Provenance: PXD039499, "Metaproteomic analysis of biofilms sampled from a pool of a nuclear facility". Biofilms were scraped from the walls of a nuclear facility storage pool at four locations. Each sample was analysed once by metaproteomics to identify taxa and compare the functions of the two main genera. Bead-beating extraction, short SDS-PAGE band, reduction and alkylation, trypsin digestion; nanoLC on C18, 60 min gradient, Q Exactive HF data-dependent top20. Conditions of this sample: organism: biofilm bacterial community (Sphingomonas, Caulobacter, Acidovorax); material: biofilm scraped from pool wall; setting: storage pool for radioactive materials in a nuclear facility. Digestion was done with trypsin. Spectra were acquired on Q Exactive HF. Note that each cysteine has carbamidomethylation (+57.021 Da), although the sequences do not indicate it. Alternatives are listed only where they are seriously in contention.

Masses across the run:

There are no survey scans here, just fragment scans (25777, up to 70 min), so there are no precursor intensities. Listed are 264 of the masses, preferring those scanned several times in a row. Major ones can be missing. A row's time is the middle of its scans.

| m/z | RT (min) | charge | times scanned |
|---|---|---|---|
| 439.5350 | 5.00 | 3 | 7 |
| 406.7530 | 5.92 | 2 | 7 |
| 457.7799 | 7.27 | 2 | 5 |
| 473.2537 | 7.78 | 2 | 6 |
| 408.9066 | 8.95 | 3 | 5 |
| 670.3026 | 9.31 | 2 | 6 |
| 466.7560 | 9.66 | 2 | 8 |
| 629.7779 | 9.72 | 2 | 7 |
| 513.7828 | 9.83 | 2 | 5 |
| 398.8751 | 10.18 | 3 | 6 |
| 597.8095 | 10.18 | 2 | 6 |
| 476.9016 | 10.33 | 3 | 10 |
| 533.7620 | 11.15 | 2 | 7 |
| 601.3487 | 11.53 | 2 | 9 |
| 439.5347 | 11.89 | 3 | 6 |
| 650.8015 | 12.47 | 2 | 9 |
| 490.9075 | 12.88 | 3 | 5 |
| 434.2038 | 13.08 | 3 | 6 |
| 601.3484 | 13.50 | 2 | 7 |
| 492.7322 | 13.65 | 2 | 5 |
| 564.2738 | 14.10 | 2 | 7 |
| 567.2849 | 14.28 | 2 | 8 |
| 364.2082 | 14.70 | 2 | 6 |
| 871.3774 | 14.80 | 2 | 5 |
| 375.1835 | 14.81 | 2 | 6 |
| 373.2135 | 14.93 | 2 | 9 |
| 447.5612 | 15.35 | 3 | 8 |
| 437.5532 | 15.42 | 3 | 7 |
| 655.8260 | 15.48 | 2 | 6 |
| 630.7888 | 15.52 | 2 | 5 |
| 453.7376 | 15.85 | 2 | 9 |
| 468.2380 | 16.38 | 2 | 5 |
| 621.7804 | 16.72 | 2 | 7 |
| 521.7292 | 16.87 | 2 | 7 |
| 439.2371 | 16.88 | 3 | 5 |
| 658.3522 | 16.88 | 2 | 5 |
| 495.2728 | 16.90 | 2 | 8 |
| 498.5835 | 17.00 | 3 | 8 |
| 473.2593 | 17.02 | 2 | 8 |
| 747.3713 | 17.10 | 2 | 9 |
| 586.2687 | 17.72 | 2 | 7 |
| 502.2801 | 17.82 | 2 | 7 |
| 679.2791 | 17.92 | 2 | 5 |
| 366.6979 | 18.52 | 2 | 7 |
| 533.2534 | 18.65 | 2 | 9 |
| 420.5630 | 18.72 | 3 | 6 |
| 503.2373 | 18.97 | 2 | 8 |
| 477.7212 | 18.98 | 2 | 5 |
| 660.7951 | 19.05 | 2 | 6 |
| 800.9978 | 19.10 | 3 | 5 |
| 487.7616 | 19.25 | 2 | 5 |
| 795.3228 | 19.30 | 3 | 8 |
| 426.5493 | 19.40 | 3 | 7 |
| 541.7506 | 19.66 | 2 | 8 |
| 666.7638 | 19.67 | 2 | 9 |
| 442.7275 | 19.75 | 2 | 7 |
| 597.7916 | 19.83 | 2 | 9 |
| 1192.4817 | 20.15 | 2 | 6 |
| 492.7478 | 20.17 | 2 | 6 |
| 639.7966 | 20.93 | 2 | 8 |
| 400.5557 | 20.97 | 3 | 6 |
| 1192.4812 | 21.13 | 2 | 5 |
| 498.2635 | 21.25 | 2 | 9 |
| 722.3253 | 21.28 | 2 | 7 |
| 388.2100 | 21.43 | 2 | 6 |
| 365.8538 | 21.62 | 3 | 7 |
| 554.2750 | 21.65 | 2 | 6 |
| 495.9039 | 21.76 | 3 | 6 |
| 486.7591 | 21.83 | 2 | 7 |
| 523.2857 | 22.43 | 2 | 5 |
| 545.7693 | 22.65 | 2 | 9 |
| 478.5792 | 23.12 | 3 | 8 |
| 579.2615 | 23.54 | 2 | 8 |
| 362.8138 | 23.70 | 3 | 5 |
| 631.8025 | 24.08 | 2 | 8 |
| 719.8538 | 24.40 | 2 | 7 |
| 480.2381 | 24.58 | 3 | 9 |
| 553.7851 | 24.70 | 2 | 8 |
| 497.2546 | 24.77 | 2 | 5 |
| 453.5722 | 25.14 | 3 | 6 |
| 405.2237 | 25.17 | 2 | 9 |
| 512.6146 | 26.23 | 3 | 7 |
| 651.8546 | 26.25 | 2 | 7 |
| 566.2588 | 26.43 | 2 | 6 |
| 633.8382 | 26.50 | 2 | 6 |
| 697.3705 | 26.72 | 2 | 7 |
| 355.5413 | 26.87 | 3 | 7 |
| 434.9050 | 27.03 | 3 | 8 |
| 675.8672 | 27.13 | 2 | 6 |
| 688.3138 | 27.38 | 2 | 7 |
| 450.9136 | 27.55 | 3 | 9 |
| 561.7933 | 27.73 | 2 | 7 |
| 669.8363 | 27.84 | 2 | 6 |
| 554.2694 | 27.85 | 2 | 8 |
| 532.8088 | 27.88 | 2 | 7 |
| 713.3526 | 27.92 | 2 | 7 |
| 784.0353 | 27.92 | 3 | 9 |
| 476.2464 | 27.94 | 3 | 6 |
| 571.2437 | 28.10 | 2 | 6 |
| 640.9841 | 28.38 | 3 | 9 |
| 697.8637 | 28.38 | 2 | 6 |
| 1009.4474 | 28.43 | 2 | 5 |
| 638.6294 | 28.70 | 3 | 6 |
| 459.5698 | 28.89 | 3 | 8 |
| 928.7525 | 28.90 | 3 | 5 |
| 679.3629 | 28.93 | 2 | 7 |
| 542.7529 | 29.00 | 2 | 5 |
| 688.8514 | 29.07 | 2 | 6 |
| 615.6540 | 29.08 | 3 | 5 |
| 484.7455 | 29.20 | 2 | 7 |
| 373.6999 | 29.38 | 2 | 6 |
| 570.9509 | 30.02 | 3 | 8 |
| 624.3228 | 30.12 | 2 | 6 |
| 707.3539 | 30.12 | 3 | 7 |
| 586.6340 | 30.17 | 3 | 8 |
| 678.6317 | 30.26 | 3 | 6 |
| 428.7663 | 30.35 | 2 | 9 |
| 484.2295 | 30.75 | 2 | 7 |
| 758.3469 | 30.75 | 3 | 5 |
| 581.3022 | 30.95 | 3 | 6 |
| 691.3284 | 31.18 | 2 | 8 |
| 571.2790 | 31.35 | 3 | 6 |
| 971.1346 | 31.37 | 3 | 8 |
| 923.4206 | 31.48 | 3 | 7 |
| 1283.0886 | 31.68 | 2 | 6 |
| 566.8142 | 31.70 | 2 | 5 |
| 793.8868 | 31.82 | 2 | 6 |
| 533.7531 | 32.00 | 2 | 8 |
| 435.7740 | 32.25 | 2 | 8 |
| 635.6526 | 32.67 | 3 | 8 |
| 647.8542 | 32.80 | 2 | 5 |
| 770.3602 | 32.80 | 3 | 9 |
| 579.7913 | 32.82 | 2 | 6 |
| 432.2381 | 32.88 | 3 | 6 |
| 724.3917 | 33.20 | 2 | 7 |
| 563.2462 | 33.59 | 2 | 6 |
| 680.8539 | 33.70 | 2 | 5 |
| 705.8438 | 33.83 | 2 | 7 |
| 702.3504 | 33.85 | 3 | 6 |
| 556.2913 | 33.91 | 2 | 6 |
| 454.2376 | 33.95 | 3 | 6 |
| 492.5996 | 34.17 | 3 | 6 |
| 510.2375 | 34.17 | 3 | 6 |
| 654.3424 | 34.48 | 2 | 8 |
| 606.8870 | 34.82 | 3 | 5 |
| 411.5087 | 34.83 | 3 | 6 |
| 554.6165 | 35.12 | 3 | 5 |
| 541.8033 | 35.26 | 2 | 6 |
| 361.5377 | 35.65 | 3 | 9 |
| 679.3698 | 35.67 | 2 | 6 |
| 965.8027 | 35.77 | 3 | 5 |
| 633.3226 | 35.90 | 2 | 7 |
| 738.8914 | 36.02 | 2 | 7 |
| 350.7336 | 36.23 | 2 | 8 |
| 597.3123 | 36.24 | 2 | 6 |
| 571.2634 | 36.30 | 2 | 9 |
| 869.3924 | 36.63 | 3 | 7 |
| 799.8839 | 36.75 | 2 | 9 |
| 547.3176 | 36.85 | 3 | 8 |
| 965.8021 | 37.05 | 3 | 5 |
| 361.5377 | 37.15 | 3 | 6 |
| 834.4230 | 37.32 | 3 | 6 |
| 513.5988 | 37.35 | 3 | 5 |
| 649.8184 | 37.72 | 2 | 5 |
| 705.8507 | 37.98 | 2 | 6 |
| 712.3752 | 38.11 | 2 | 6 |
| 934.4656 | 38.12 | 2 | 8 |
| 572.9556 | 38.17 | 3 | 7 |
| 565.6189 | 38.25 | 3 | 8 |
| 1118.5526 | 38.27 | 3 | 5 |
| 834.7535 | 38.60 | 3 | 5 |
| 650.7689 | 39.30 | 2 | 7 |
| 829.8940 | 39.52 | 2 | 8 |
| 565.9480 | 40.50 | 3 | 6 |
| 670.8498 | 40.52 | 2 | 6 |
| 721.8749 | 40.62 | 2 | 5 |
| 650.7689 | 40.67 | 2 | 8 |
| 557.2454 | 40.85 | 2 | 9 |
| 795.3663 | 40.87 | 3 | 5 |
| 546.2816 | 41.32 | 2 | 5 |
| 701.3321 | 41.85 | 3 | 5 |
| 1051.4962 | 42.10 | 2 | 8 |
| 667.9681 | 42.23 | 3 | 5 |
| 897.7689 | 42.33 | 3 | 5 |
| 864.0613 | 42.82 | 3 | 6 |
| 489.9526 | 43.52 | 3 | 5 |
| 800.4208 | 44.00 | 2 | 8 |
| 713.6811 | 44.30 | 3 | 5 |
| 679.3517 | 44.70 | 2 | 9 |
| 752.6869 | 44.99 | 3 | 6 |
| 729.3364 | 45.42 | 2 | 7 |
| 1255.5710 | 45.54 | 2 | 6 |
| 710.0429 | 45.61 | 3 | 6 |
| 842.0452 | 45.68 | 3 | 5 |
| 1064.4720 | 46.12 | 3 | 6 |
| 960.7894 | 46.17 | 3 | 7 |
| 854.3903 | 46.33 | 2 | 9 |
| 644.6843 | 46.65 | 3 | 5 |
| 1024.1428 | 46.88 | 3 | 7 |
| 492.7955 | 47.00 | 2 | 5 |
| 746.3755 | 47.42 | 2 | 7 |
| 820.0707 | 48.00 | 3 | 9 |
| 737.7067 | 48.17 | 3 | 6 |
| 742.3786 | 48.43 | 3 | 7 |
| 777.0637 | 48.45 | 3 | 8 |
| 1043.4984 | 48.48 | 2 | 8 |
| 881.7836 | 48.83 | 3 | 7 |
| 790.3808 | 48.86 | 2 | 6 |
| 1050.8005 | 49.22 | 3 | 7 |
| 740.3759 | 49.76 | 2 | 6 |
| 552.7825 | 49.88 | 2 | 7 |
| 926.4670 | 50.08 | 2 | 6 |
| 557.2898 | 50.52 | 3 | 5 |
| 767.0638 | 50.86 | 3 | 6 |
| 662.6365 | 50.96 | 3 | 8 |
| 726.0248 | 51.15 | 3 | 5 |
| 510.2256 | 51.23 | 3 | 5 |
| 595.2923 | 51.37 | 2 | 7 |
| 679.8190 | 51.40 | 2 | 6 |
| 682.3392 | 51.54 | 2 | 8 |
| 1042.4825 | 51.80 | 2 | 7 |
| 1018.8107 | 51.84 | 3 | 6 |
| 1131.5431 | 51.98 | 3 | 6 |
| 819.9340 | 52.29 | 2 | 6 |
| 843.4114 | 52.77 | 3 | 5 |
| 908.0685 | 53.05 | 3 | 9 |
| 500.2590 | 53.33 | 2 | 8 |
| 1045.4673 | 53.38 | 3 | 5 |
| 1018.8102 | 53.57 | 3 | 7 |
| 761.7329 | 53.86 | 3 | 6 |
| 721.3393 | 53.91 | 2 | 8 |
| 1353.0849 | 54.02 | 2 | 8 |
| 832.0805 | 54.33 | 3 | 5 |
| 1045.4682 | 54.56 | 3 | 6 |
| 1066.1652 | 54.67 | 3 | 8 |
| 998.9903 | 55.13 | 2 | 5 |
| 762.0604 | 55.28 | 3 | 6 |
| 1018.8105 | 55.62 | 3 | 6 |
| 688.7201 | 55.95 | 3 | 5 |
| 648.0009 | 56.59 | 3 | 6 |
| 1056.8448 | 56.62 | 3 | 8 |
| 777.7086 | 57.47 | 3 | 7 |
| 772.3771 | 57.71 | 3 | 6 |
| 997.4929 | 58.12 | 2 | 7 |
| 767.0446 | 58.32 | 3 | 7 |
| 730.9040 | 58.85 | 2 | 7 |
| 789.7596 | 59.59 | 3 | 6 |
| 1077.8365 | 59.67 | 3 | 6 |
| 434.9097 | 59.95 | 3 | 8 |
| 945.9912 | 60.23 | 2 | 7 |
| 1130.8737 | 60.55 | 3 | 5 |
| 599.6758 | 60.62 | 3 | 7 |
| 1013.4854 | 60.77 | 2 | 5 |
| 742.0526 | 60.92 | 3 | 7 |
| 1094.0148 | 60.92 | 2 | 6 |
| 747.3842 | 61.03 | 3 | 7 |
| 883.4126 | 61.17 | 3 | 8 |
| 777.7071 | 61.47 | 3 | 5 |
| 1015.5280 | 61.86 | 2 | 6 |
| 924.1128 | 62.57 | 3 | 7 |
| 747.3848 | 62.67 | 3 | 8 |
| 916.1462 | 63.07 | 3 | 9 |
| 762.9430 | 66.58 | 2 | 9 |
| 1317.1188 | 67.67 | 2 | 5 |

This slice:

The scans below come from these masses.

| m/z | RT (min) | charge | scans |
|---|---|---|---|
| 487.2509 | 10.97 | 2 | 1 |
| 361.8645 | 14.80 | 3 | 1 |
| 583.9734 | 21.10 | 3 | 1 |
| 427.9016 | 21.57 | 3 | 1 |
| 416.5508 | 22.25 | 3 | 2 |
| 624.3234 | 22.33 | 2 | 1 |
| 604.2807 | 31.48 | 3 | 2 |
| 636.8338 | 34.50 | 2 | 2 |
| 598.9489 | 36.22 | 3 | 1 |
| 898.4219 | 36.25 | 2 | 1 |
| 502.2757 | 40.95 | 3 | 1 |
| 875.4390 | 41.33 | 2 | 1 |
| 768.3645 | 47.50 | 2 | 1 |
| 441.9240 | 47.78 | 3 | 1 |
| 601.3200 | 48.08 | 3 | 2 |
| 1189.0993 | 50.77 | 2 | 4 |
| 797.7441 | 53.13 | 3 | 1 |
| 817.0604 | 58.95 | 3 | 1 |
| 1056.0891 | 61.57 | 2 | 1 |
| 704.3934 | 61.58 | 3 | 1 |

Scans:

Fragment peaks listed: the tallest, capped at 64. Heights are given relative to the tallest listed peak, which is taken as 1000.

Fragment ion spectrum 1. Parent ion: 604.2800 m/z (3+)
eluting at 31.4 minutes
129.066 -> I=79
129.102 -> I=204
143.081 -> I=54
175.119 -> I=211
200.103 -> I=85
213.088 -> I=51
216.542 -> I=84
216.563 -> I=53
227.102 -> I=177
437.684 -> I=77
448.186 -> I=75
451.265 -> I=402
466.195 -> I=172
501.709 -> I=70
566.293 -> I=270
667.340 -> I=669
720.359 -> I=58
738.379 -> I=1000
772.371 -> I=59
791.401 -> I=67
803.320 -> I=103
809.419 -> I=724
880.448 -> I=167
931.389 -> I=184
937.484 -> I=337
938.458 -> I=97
Putative peptide: GM(ox)KDPEEAGAAATDYLR - 0.99
Annotation: 175.119 -> y1 | 451.265 -> y3 | 566.293 -> y4 | 667.340 -> y5 | 738.379 -> y6 | 809.419 -> y7 | 880.448 -> y8 | 937.484 -> y9 | 448.186 -> b4 | 803.320 -> b7 | 437.684 -> b8++ | 931.389 -> b9 | 466.195 -> b9++ | 501.709 -> b10++ | 720.359 -> y6-H2O | 791.401 -> y7-H2O | 129.066 -> int(AG) | 143.081 -> int(AA) | 200.103 -> int(AGA) | 213.088 -> int(DP) | 227.102 -> int(PE)

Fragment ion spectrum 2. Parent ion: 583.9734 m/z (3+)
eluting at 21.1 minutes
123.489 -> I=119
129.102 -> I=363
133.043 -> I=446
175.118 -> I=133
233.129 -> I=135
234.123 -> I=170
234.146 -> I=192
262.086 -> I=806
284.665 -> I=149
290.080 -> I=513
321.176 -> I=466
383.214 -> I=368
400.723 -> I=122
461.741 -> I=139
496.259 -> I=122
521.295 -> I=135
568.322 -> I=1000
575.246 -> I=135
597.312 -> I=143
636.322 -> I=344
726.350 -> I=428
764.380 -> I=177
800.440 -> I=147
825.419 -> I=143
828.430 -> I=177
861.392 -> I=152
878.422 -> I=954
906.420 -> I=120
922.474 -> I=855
Putative peptide: SVRPQPYPVEVDHAR - 0.99
Annotation: 175.118 -> y1 | 383.214 -> y3 | 597.312 -> y5 | 726.350 -> y6 | 825.419 -> y7 | 922.474 -> y8 | 461.741 -> y8++ | 568.322 -> b5 | 284.665 -> b5++ | 828.430 -> b7 | 800.440 -> a7

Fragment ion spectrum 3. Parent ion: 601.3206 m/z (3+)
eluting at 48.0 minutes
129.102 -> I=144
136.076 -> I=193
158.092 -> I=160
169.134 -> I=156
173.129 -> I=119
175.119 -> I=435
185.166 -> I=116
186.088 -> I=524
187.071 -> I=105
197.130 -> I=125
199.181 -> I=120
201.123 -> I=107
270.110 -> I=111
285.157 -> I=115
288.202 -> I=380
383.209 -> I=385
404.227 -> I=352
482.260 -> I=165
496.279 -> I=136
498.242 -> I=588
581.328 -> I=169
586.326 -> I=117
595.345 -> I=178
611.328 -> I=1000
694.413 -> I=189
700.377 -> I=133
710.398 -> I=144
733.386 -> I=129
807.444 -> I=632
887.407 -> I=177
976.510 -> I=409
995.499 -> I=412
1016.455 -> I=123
Putative peptide: IPDGLVVGEDPVLDAHR - 0.99
Annotation: 175.119 -> y1 | 383.209 -> y3 | 498.242 -> y4 | 611.328 -> y5 | 710.398 -> y6 | 807.444 -> y7 | 404.227 -> y7++ | 496.279 -> b5 | 595.345 -> b6 | 694.413 -> b7 | 995.499 -> b10 | 158.092 -> y1-NH3 | 169.134 -> int(PV-CO) | 187.071 -> int(GE) | 197.130 -> int(PV) | 270.110 -> int(PDG) | 482.260 -> int(PDGLV) | 581.328 -> int(PDGLVV)

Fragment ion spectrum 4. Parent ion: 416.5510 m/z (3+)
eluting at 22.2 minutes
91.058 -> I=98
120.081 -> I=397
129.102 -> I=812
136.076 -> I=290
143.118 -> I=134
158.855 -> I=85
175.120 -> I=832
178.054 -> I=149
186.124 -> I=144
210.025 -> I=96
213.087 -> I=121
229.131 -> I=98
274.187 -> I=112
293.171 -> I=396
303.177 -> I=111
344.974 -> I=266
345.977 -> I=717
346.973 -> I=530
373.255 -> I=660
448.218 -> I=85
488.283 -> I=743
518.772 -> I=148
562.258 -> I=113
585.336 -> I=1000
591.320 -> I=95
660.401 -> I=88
Putative peptide: GKFDNTPDVVR - 0.99
Annotation: 175.120 -> y1 | 274.187 -> y2 | 373.255 -> y3 | 488.283 -> y4 | 585.336 -> y5 | 293.171 -> y5++ | 186.124 -> b2 | 448.218 -> b4 | 562.258 -> b5 | 213.087 -> int(PD) | 120.081 -> imm F

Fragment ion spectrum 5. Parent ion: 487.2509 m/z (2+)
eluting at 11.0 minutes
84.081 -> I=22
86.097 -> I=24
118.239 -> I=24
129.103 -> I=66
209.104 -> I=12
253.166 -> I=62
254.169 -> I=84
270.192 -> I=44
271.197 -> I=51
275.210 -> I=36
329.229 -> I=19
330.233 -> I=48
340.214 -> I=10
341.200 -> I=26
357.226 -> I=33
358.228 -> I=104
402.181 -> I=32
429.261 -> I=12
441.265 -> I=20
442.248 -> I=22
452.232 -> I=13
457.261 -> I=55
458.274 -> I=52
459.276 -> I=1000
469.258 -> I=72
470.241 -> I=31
Putative peptide: no confident match

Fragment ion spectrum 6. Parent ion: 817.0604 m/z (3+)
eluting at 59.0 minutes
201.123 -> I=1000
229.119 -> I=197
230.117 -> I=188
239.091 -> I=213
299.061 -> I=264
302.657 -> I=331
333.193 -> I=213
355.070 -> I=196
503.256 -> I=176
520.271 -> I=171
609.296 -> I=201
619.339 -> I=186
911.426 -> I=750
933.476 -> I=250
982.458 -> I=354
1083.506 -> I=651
Putative peptide: QTYVDTLGNFNLTAGSGTFEWK - 0.90
Annotation: 333.193 -> y2 | 609.296 -> y4 | 911.426 -> y8 | 982.458 -> y9 | 1083.506 -> y10 | 230.117 -> b2

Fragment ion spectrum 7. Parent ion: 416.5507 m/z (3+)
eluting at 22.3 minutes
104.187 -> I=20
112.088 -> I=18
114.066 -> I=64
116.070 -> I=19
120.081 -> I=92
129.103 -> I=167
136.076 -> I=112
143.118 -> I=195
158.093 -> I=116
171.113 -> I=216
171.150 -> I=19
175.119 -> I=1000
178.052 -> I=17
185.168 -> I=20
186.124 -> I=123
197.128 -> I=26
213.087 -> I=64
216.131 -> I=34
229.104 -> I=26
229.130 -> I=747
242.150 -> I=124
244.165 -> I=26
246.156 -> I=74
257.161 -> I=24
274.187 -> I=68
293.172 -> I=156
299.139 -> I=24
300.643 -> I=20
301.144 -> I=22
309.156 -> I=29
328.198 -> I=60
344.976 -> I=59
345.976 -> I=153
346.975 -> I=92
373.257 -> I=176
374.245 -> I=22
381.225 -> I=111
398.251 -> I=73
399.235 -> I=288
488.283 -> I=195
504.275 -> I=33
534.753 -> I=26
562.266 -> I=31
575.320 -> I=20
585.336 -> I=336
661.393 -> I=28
Same precursor as scan 4 and at about the same time. The peaks in common include that scan's b2, b5, y1, y2, y3, y4, y5 and y5++.
Putative peptide: GKFDNTPDVVR - 0.99
Annotation: 175.119 -> y1 | 274.187 -> y2 | 373.257 -> y3 | 488.283 -> y4 | 585.336 -> y5 | 293.172 -> y5++ | 186.124 -> b2 | 562.266 -> b5 | 158.093 -> y1-NH3 | 257.161 -> y2-NH3 | 213.087 -> int(PD) | 112.088 -> imm R-NH3 | 120.081 -> imm F

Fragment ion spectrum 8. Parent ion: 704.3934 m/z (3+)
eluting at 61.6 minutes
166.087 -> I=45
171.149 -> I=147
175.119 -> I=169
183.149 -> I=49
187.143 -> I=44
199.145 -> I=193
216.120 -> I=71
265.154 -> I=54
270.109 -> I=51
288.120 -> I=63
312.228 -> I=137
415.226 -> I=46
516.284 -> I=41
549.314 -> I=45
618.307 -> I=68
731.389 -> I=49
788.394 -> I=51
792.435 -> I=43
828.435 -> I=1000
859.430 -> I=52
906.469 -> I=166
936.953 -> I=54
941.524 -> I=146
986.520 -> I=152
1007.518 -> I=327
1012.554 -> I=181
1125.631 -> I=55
Putative peptide: VVIVGGFDAGAIAIPLEWQR - 0.90
Annotation: 175.119 -> y1 | 618.307 -> y4 | 731.389 -> y5 | 828.435 -> y6 | 941.524 -> y7 | 1012.554 -> y8 | 1125.631 -> y9 | 199.145 -> b2 | 312.228 -> b3 | 986.520 -> b11 | 171.149 -> a2

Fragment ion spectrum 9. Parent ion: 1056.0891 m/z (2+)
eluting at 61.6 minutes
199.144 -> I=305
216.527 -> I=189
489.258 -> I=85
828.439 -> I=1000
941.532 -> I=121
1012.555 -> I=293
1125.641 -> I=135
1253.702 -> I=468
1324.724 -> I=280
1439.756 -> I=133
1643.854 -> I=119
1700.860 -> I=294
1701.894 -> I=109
The same neutral mass as scan 8, at another charge and at about the same time. The peaks in common include scan 8's b2, y6, y7, y8 and y9.
Putative peptide: VVIVGGFDAGAIAIPLEWQR - 0.99
Annotation: 489.258 -> y3 | 828.439 -> y6 | 941.532 -> y7 | 1012.555 -> y8 | 1125.641 -> y9 | 1253.702 -> y11 | 1324.724 -> y12 | 1439.756 -> y13 | 1643.854 -> y15 | 1700.860 -> y16 | 199.144 -> b2

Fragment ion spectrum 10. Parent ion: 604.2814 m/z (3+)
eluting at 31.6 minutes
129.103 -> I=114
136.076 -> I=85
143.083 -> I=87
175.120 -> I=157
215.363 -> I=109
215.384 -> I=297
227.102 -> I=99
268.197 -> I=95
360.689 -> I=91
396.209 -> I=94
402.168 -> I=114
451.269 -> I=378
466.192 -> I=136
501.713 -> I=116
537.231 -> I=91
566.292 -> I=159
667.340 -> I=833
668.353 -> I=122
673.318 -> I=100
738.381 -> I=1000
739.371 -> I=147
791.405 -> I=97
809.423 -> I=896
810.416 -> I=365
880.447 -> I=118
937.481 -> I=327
The same precursor as scan 1 and at about the same time. The peaks in common include that scan's y1, y3, y4, y5, y6, y7, y8 and y9.
Putative peptide: GM(ox)KDPEEAGAAATDYLR - 0.99
Annotation: 175.120 -> y1 | 451.269 -> y3 | 566.292 -> y4 | 667.340 -> y5 | 738.381 -> y6 | 809.423 -> y7 | 880.447 -> y8 | 937.481 -> y9 | 402.168 -> b7++ | 466.192 -> b9++ | 501.713 -> b10++ | 537.231 -> b11++ | 360.689 -> y6-H2O++ | 791.405 -> y7-H2O | 396.209 -> y7-H2O++ | 673.318 -> y13-H2O++ | 143.083 -> int(AA) | 227.102 -> int(PE) | 136.076 -> imm Y

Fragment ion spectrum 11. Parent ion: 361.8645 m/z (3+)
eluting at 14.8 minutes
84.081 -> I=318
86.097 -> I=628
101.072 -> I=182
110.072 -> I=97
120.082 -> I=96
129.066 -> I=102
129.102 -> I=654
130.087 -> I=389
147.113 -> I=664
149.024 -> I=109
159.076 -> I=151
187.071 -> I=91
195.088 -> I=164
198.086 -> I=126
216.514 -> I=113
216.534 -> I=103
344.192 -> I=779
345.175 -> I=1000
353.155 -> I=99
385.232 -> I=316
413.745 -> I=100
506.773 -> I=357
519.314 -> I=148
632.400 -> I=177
Putative peptide: AGEGHITTGLK - 0.99
Annotation: 147.113 -> y1 | 519.314 -> y5 | 632.400 -> y6 | 385.232 -> y7++ | 413.745 -> y8++ | 506.773 -> y10++ | 129.066 -> b2 | 129.102 -> y1-H2O | 130.087 -> y1-NH3 | 101.072 -> a2 | 159.076 -> int(TG) | 187.071 -> int(GE) | 195.088 -> int(GH) | 84.081 -> imm K-NH3 | 86.097 -> imm L/I | 110.072 -> imm H

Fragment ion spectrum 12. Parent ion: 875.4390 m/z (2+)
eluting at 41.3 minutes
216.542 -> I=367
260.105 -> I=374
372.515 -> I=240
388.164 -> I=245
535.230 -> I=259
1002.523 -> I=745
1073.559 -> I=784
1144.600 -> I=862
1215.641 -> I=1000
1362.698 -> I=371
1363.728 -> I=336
Putative peptide: MQQFAAAQGQLSGSLGR - 0.90
Annotation: 1002.523 -> y10 | 1073.559 -> y11 | 1144.600 -> y12 | 1215.641 -> y13 | 1362.698 -> y14 | 260.105 -> b2 | 388.164 -> b3 | 535.230 -> b4

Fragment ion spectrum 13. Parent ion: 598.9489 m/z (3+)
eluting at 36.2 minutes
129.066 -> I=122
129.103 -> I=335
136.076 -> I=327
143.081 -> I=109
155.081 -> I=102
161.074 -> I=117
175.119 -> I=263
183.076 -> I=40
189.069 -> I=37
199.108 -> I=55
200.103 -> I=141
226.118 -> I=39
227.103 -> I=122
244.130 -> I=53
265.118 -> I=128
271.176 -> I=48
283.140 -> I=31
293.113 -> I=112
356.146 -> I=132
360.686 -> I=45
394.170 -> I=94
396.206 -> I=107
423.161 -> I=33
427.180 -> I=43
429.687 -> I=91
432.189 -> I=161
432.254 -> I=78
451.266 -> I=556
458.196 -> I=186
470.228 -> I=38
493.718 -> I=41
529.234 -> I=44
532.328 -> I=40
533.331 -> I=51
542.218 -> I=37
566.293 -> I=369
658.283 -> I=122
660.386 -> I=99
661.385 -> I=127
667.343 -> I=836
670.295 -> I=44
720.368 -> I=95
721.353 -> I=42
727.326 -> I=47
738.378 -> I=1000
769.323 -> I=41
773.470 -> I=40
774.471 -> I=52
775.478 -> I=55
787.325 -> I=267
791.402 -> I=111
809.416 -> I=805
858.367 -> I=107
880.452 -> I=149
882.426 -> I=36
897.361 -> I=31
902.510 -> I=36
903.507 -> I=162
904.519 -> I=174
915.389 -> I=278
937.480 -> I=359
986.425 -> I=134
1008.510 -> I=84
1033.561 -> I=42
Relative to scan 1, the neutral mass is about 15.99 Da lighter. Recurring here: scan 1's y1, y3, y4, y5, y6, y7, y8 and y9. Moved by the same mass, divided by the ion's charge: scan 1's b4 to 432.189, b7 to 787.325, b8++ to 429.687, b9 to 915.389, b9++ to 458.196.
Putative peptide: GMKDPEEAGAAATDYLR - 0.99
Annotation: 175.119 -> y1 | 451.266 -> y3 | 566.293 -> y4 | 667.343 -> y5 | 738.378 -> y6 | 809.416 -> y7 | 880.452 -> y8 | 937.480 -> y9 | 1008.510 -> y10 | 189.069 -> b2 | 432.189 -> b4 | 658.283 -> b6 | 787.325 -> b7 | 394.170 -> b7++ | 858.367 -> b8 | 429.687 -> b8++ | 915.389 -> b9 | 458.196 -> b9++ | 986.425 -> b10 | 493.718 -> b10++ | 271.176 -> y2-NH3 | 720.368 -> y6-H2O | 721.353 -> y6-NH3 | 360.686 -> y6-H2O++ | 791.402 -> y7-H2O | 396.206 -> y7-H2O++ | 769.323 -> b7-H2O | 161.074 -> a2 | 129.066 -> int(AG) | 143.081 -> int(AA) | 199.108 -> int(PE-CO) | 200.103 -> int(AGA) | 227.103 -> int(PE) | 244.130 -> int(KD) | 356.146 -> int(PEE) | 427.180 -> int(PEEA) | 470.228 -> int(KDPE) | 136.076 -> imm Y

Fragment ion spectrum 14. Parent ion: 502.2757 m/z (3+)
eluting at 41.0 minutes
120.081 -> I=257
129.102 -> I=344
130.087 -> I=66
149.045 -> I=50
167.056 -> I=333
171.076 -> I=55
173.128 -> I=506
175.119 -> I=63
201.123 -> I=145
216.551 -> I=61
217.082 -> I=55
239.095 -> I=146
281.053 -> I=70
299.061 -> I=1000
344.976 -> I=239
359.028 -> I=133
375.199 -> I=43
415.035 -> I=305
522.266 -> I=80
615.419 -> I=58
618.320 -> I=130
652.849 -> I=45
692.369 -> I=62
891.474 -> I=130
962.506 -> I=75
Putative peptide: TVVDKAAQAVFAER - 0.99
Annotation: 175.119 -> y1 | 375.199 -> y3 | 522.266 -> y4 | 692.369 -> y6 | 891.474 -> y8 | 962.506 -> y9 | 652.849 -> y12++ | 201.123 -> b2 | 173.128 -> a2 | 120.081 -> imm F

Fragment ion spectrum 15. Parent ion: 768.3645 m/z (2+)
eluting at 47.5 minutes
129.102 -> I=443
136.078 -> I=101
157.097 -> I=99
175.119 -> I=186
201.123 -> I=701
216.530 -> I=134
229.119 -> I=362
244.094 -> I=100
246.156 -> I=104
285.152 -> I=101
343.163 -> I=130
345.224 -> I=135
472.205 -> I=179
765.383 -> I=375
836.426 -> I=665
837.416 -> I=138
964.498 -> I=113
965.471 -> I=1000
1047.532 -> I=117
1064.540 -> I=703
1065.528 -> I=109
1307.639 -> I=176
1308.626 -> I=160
Putative peptide: DLGGEVEAYQEVAR - 0.90
Annotation: 175.119 -> y1 | 246.156 -> y2 | 345.224 -> y3 | 765.383 -> y6 | 836.426 -> y7 | 965.471 -> y8 | 1064.540 -> y9 | 1307.639 -> y12 | 229.119 -> b2 | 343.163 -> b4 | 472.205 -> b5 | 201.123 -> a2 | 244.094 -> int(GGE) | 136.078 -> imm Y

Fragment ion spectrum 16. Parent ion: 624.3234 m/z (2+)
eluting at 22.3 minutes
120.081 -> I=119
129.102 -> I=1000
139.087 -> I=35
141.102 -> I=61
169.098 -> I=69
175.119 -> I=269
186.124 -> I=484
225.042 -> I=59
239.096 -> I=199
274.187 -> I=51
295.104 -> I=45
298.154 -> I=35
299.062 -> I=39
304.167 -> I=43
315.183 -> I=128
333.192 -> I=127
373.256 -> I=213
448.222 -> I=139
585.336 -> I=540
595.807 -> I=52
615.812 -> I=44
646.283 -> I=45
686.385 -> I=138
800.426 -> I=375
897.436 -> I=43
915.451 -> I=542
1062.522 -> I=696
The same neutral mass as scan 4, in a different charge state and at about the same time. Shared peaks include that scan's b2, b4, y1, y2, y3 and y5.
Putative peptide: GKFDNTPDVVR - 0.99
Annotation: 175.119 -> y1 | 274.187 -> y2 | 373.256 -> y3 | 585.336 -> y5 | 686.385 -> y6 | 800.426 -> y7 | 915.451 -> y8 | 1062.522 -> y9 | 595.807 -> y10++ | 186.124 -> b2 | 333.192 -> b3 | 448.222 -> b4 | 897.436 -> y8-H2O | 169.098 -> b2-NH3 | 315.183 -> b3-H2O | 646.283 -> b6-NH3 | 615.812 -> p-NH3++ | 120.081 -> imm F

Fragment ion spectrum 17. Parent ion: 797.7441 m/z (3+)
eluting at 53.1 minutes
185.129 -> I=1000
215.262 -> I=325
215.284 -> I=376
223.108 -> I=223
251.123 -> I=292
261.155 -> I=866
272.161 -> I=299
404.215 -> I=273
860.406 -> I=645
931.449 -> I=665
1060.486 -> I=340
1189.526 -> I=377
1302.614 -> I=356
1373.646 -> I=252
Putative peptide: LASYLDKVQALEEANNDLE(me)NK - 0.80; or LASYLDKVQALEEANND(me)LENK - 0.10
Localization is not certain.
Annotation, assuming the first: 261.155 -> y2 | 404.215 -> y3 | 860.406 -> y7 | 931.449 -> y8 | 1060.486 -> y9 | 1189.526 -> y10 | 1302.614 -> y11 | 1373.646 -> y12 | 185.129 -> b2 | 272.161 -> b3

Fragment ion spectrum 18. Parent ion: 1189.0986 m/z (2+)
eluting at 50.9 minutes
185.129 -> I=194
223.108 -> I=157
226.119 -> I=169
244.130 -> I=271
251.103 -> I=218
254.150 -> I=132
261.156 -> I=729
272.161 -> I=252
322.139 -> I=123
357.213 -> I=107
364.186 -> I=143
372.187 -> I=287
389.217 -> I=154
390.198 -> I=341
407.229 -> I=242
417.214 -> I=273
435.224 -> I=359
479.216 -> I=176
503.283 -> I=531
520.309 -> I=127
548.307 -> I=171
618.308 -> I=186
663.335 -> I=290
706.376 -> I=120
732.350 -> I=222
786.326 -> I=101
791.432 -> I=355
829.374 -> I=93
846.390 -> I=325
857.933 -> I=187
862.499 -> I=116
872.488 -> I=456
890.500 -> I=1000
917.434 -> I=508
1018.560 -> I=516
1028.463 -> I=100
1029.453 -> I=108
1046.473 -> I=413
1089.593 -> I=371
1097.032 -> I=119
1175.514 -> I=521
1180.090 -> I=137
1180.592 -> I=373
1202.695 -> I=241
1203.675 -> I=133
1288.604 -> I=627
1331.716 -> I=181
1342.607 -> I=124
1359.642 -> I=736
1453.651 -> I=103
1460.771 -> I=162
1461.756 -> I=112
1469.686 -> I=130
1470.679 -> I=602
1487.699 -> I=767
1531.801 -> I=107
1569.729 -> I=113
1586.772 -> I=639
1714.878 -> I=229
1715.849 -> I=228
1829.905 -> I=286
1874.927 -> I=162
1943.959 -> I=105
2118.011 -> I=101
Putative peptide: LASYLDKVQALEEANNDLENK - 0.99
Annotation: 261.156 -> y2 | 390.198 -> y3 | 503.283 -> y4 | 618.308 -> y5 | 732.350 -> y6 | 846.390 -> y7 | 917.434 -> y8 | 1046.473 -> y9 | 1175.514 -> y10 | 1288.604 -> y11 | 1359.642 -> y12 | 1487.699 -> y13 | 1586.772 -> y14 | 1714.878 -> y15 | 857.933 -> y15++ | 1829.905 -> y16 | 1097.032 -> y19++ | 185.129 -> b2 | 272.161 -> b3 | 435.224 -> b4 | 548.307 -> b5 | 663.335 -> b6 | 791.432 -> b7 | 890.500 -> b8 | 1018.560 -> b9 | 1089.593 -> b10 | 1202.695 -> b11 | 1331.716 -> b12 | 1460.771 -> b13 | 1531.801 -> b14 | 1874.927 -> b17 | 244.130 -> y2-NH3 | 372.187 -> y3-H2O | 829.374 -> y7-NH3 | 1028.463 -> y9-H2O | 1029.453 -> y9-NH3 | 1342.607 -> y12-NH3 | 1469.686 -> y13-H2O | 1470.679 -> y13-NH3 | 1569.729 -> y14-NH3 | 254.150 -> b3-H2O | 417.214 -> b4-H2O | 872.488 -> b8-H2O | 407.229 -> a4 | 862.499 -> a8 | 1180.090 -> p-H2O++ | 1180.592 -> p-NH3++ | 223.108 -> int(SY-CO) | 251.103 -> int(SY) | 322.139 -> int(ASY) | 357.213 -> int(LDK) | 364.186 -> int(SYL) | 479.216 -> int(SYLD)

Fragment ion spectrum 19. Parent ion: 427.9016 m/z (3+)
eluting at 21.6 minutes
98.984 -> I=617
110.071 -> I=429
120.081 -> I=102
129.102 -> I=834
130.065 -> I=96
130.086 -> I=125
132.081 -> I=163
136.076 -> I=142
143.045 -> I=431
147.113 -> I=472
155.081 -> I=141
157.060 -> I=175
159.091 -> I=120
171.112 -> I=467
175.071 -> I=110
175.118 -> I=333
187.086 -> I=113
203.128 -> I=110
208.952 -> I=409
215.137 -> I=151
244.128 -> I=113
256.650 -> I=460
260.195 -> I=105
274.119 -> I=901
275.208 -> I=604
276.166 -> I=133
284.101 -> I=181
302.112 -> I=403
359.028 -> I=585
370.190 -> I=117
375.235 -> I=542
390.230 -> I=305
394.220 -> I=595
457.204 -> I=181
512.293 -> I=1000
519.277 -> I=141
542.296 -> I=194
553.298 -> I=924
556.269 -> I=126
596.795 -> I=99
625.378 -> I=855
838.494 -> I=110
Putative peptide: TPGSTNVLHVTR - 0.99
Annotation: 175.118 -> y1 | 276.166 -> y2 | 375.235 -> y3 | 512.293 -> y4 | 256.650 -> y4++ | 625.378 -> y5 | 838.494 -> y7 | 542.296 -> y10++ | 394.220 -> y11+++ | 171.112 -> a2 | 457.204 -> int(PGSTN) | 556.269 -> int(PGSTNV) | 110.071 -> imm H

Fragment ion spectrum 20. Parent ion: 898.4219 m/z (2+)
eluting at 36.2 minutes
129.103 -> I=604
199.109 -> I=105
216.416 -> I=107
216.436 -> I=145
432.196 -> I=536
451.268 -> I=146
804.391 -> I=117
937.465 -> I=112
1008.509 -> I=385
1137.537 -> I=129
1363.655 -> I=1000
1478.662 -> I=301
Putative peptide: GMKDPEEAGAAATDYLR as its M+1 isotope - 0.90
Annotation: 451.268 -> y3 | 937.465 -> y9 | 1008.509 -> y10 | 1137.537 -> y11 | 1363.655 -> y13 | 1478.662 -> y14 | 432.196 -> b4

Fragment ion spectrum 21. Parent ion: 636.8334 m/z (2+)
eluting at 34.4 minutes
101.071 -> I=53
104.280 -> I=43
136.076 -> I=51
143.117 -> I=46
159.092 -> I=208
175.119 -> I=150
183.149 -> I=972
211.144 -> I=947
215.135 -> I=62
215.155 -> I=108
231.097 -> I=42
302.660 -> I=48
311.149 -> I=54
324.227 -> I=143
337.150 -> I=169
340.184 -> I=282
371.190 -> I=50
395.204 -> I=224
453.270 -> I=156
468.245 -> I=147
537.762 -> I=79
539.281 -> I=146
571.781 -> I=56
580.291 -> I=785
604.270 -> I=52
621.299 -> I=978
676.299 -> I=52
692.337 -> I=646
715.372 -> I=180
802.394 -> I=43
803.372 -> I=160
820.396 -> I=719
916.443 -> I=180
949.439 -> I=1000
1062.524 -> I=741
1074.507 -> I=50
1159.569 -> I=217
Putative peptide: LPLEQAPEGYR - 0.99
Annotation: 175.119 -> y1 | 395.204 -> y3 | 621.299 -> y5 | 311.149 -> y5++ | 692.337 -> y6 | 820.396 -> y7 | 949.439 -> y8 | 1062.524 -> y9 | 1159.569 -> y10 | 580.291 -> y10++ | 211.144 -> b2 | 324.227 -> b3 | 453.270 -> b4 | 604.270 -> y5-NH3 | 803.372 -> y7-NH3 | 571.781 -> y10-NH3++ | 183.149 -> a2 | 340.184 -> int(PLE) | 371.190 -> int(LEQ) | 468.245 -> int(PLEQ) | 539.281 -> int(PLEQA) | 101.071 -> imm Q | 136.076 -> imm Y

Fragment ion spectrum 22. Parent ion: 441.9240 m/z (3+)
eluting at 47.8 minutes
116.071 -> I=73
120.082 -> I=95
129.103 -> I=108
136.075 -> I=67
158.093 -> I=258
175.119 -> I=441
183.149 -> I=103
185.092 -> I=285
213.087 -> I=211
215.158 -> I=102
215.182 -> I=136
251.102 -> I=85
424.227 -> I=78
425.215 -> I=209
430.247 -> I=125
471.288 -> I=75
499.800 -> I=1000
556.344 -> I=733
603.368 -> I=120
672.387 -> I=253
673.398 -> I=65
Putative peptide: DPLGIRPLVMGR - 0.90
Annotation: 175.119 -> y1 | 672.387 -> y6 | 471.288 -> y8++ | 499.800 -> y9++ | 556.344 -> y10++ | 213.087 -> b2 | 158.093 -> y1-NH3 | 185.092 -> a2

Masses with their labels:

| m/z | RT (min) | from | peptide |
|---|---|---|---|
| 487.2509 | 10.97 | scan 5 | not assigned |
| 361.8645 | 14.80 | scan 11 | AGEGHITTGLK |
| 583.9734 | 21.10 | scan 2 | SVRPQPYPVEVDHAR |
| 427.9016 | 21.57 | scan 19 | TPGSTNVLHVTR |
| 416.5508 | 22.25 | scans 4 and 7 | GKFDNTPDVVR |
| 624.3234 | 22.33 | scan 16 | GKFDNTPDVVR |
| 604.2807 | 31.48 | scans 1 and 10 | GM(ox)KDPEEAGAAATDYLR |
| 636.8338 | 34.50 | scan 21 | LPLEQAPEGYR |
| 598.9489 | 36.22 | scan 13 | GMKDPEEAGAAATDYLR |
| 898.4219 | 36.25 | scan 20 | GMKDPEEAGAAATDYLR as its M+1 isotope |
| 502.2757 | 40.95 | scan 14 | TVVDKAAQAVFAER |
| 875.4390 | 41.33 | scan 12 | MQQFAAAQGQLSGSLGR |
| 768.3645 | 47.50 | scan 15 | DLGGEVEAYQEVAR |
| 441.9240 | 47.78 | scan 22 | DPLGIRPLVMGR |
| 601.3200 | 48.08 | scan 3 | IPDGLVVGEDPVLDAHR |
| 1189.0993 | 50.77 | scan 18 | LASYLDKVQALEEANNDLENK |
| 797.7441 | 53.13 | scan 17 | LASYLDKVQALEEANNDLE(me)NK (site uncertain) |
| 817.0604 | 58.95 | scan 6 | QTYVDTLGNFNLTAGSGTFEWK |
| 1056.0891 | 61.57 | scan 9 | VVIVGGFDAGAIAIPLEWQR |
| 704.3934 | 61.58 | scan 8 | VVIVGGFDAGAIAIPLEWQR |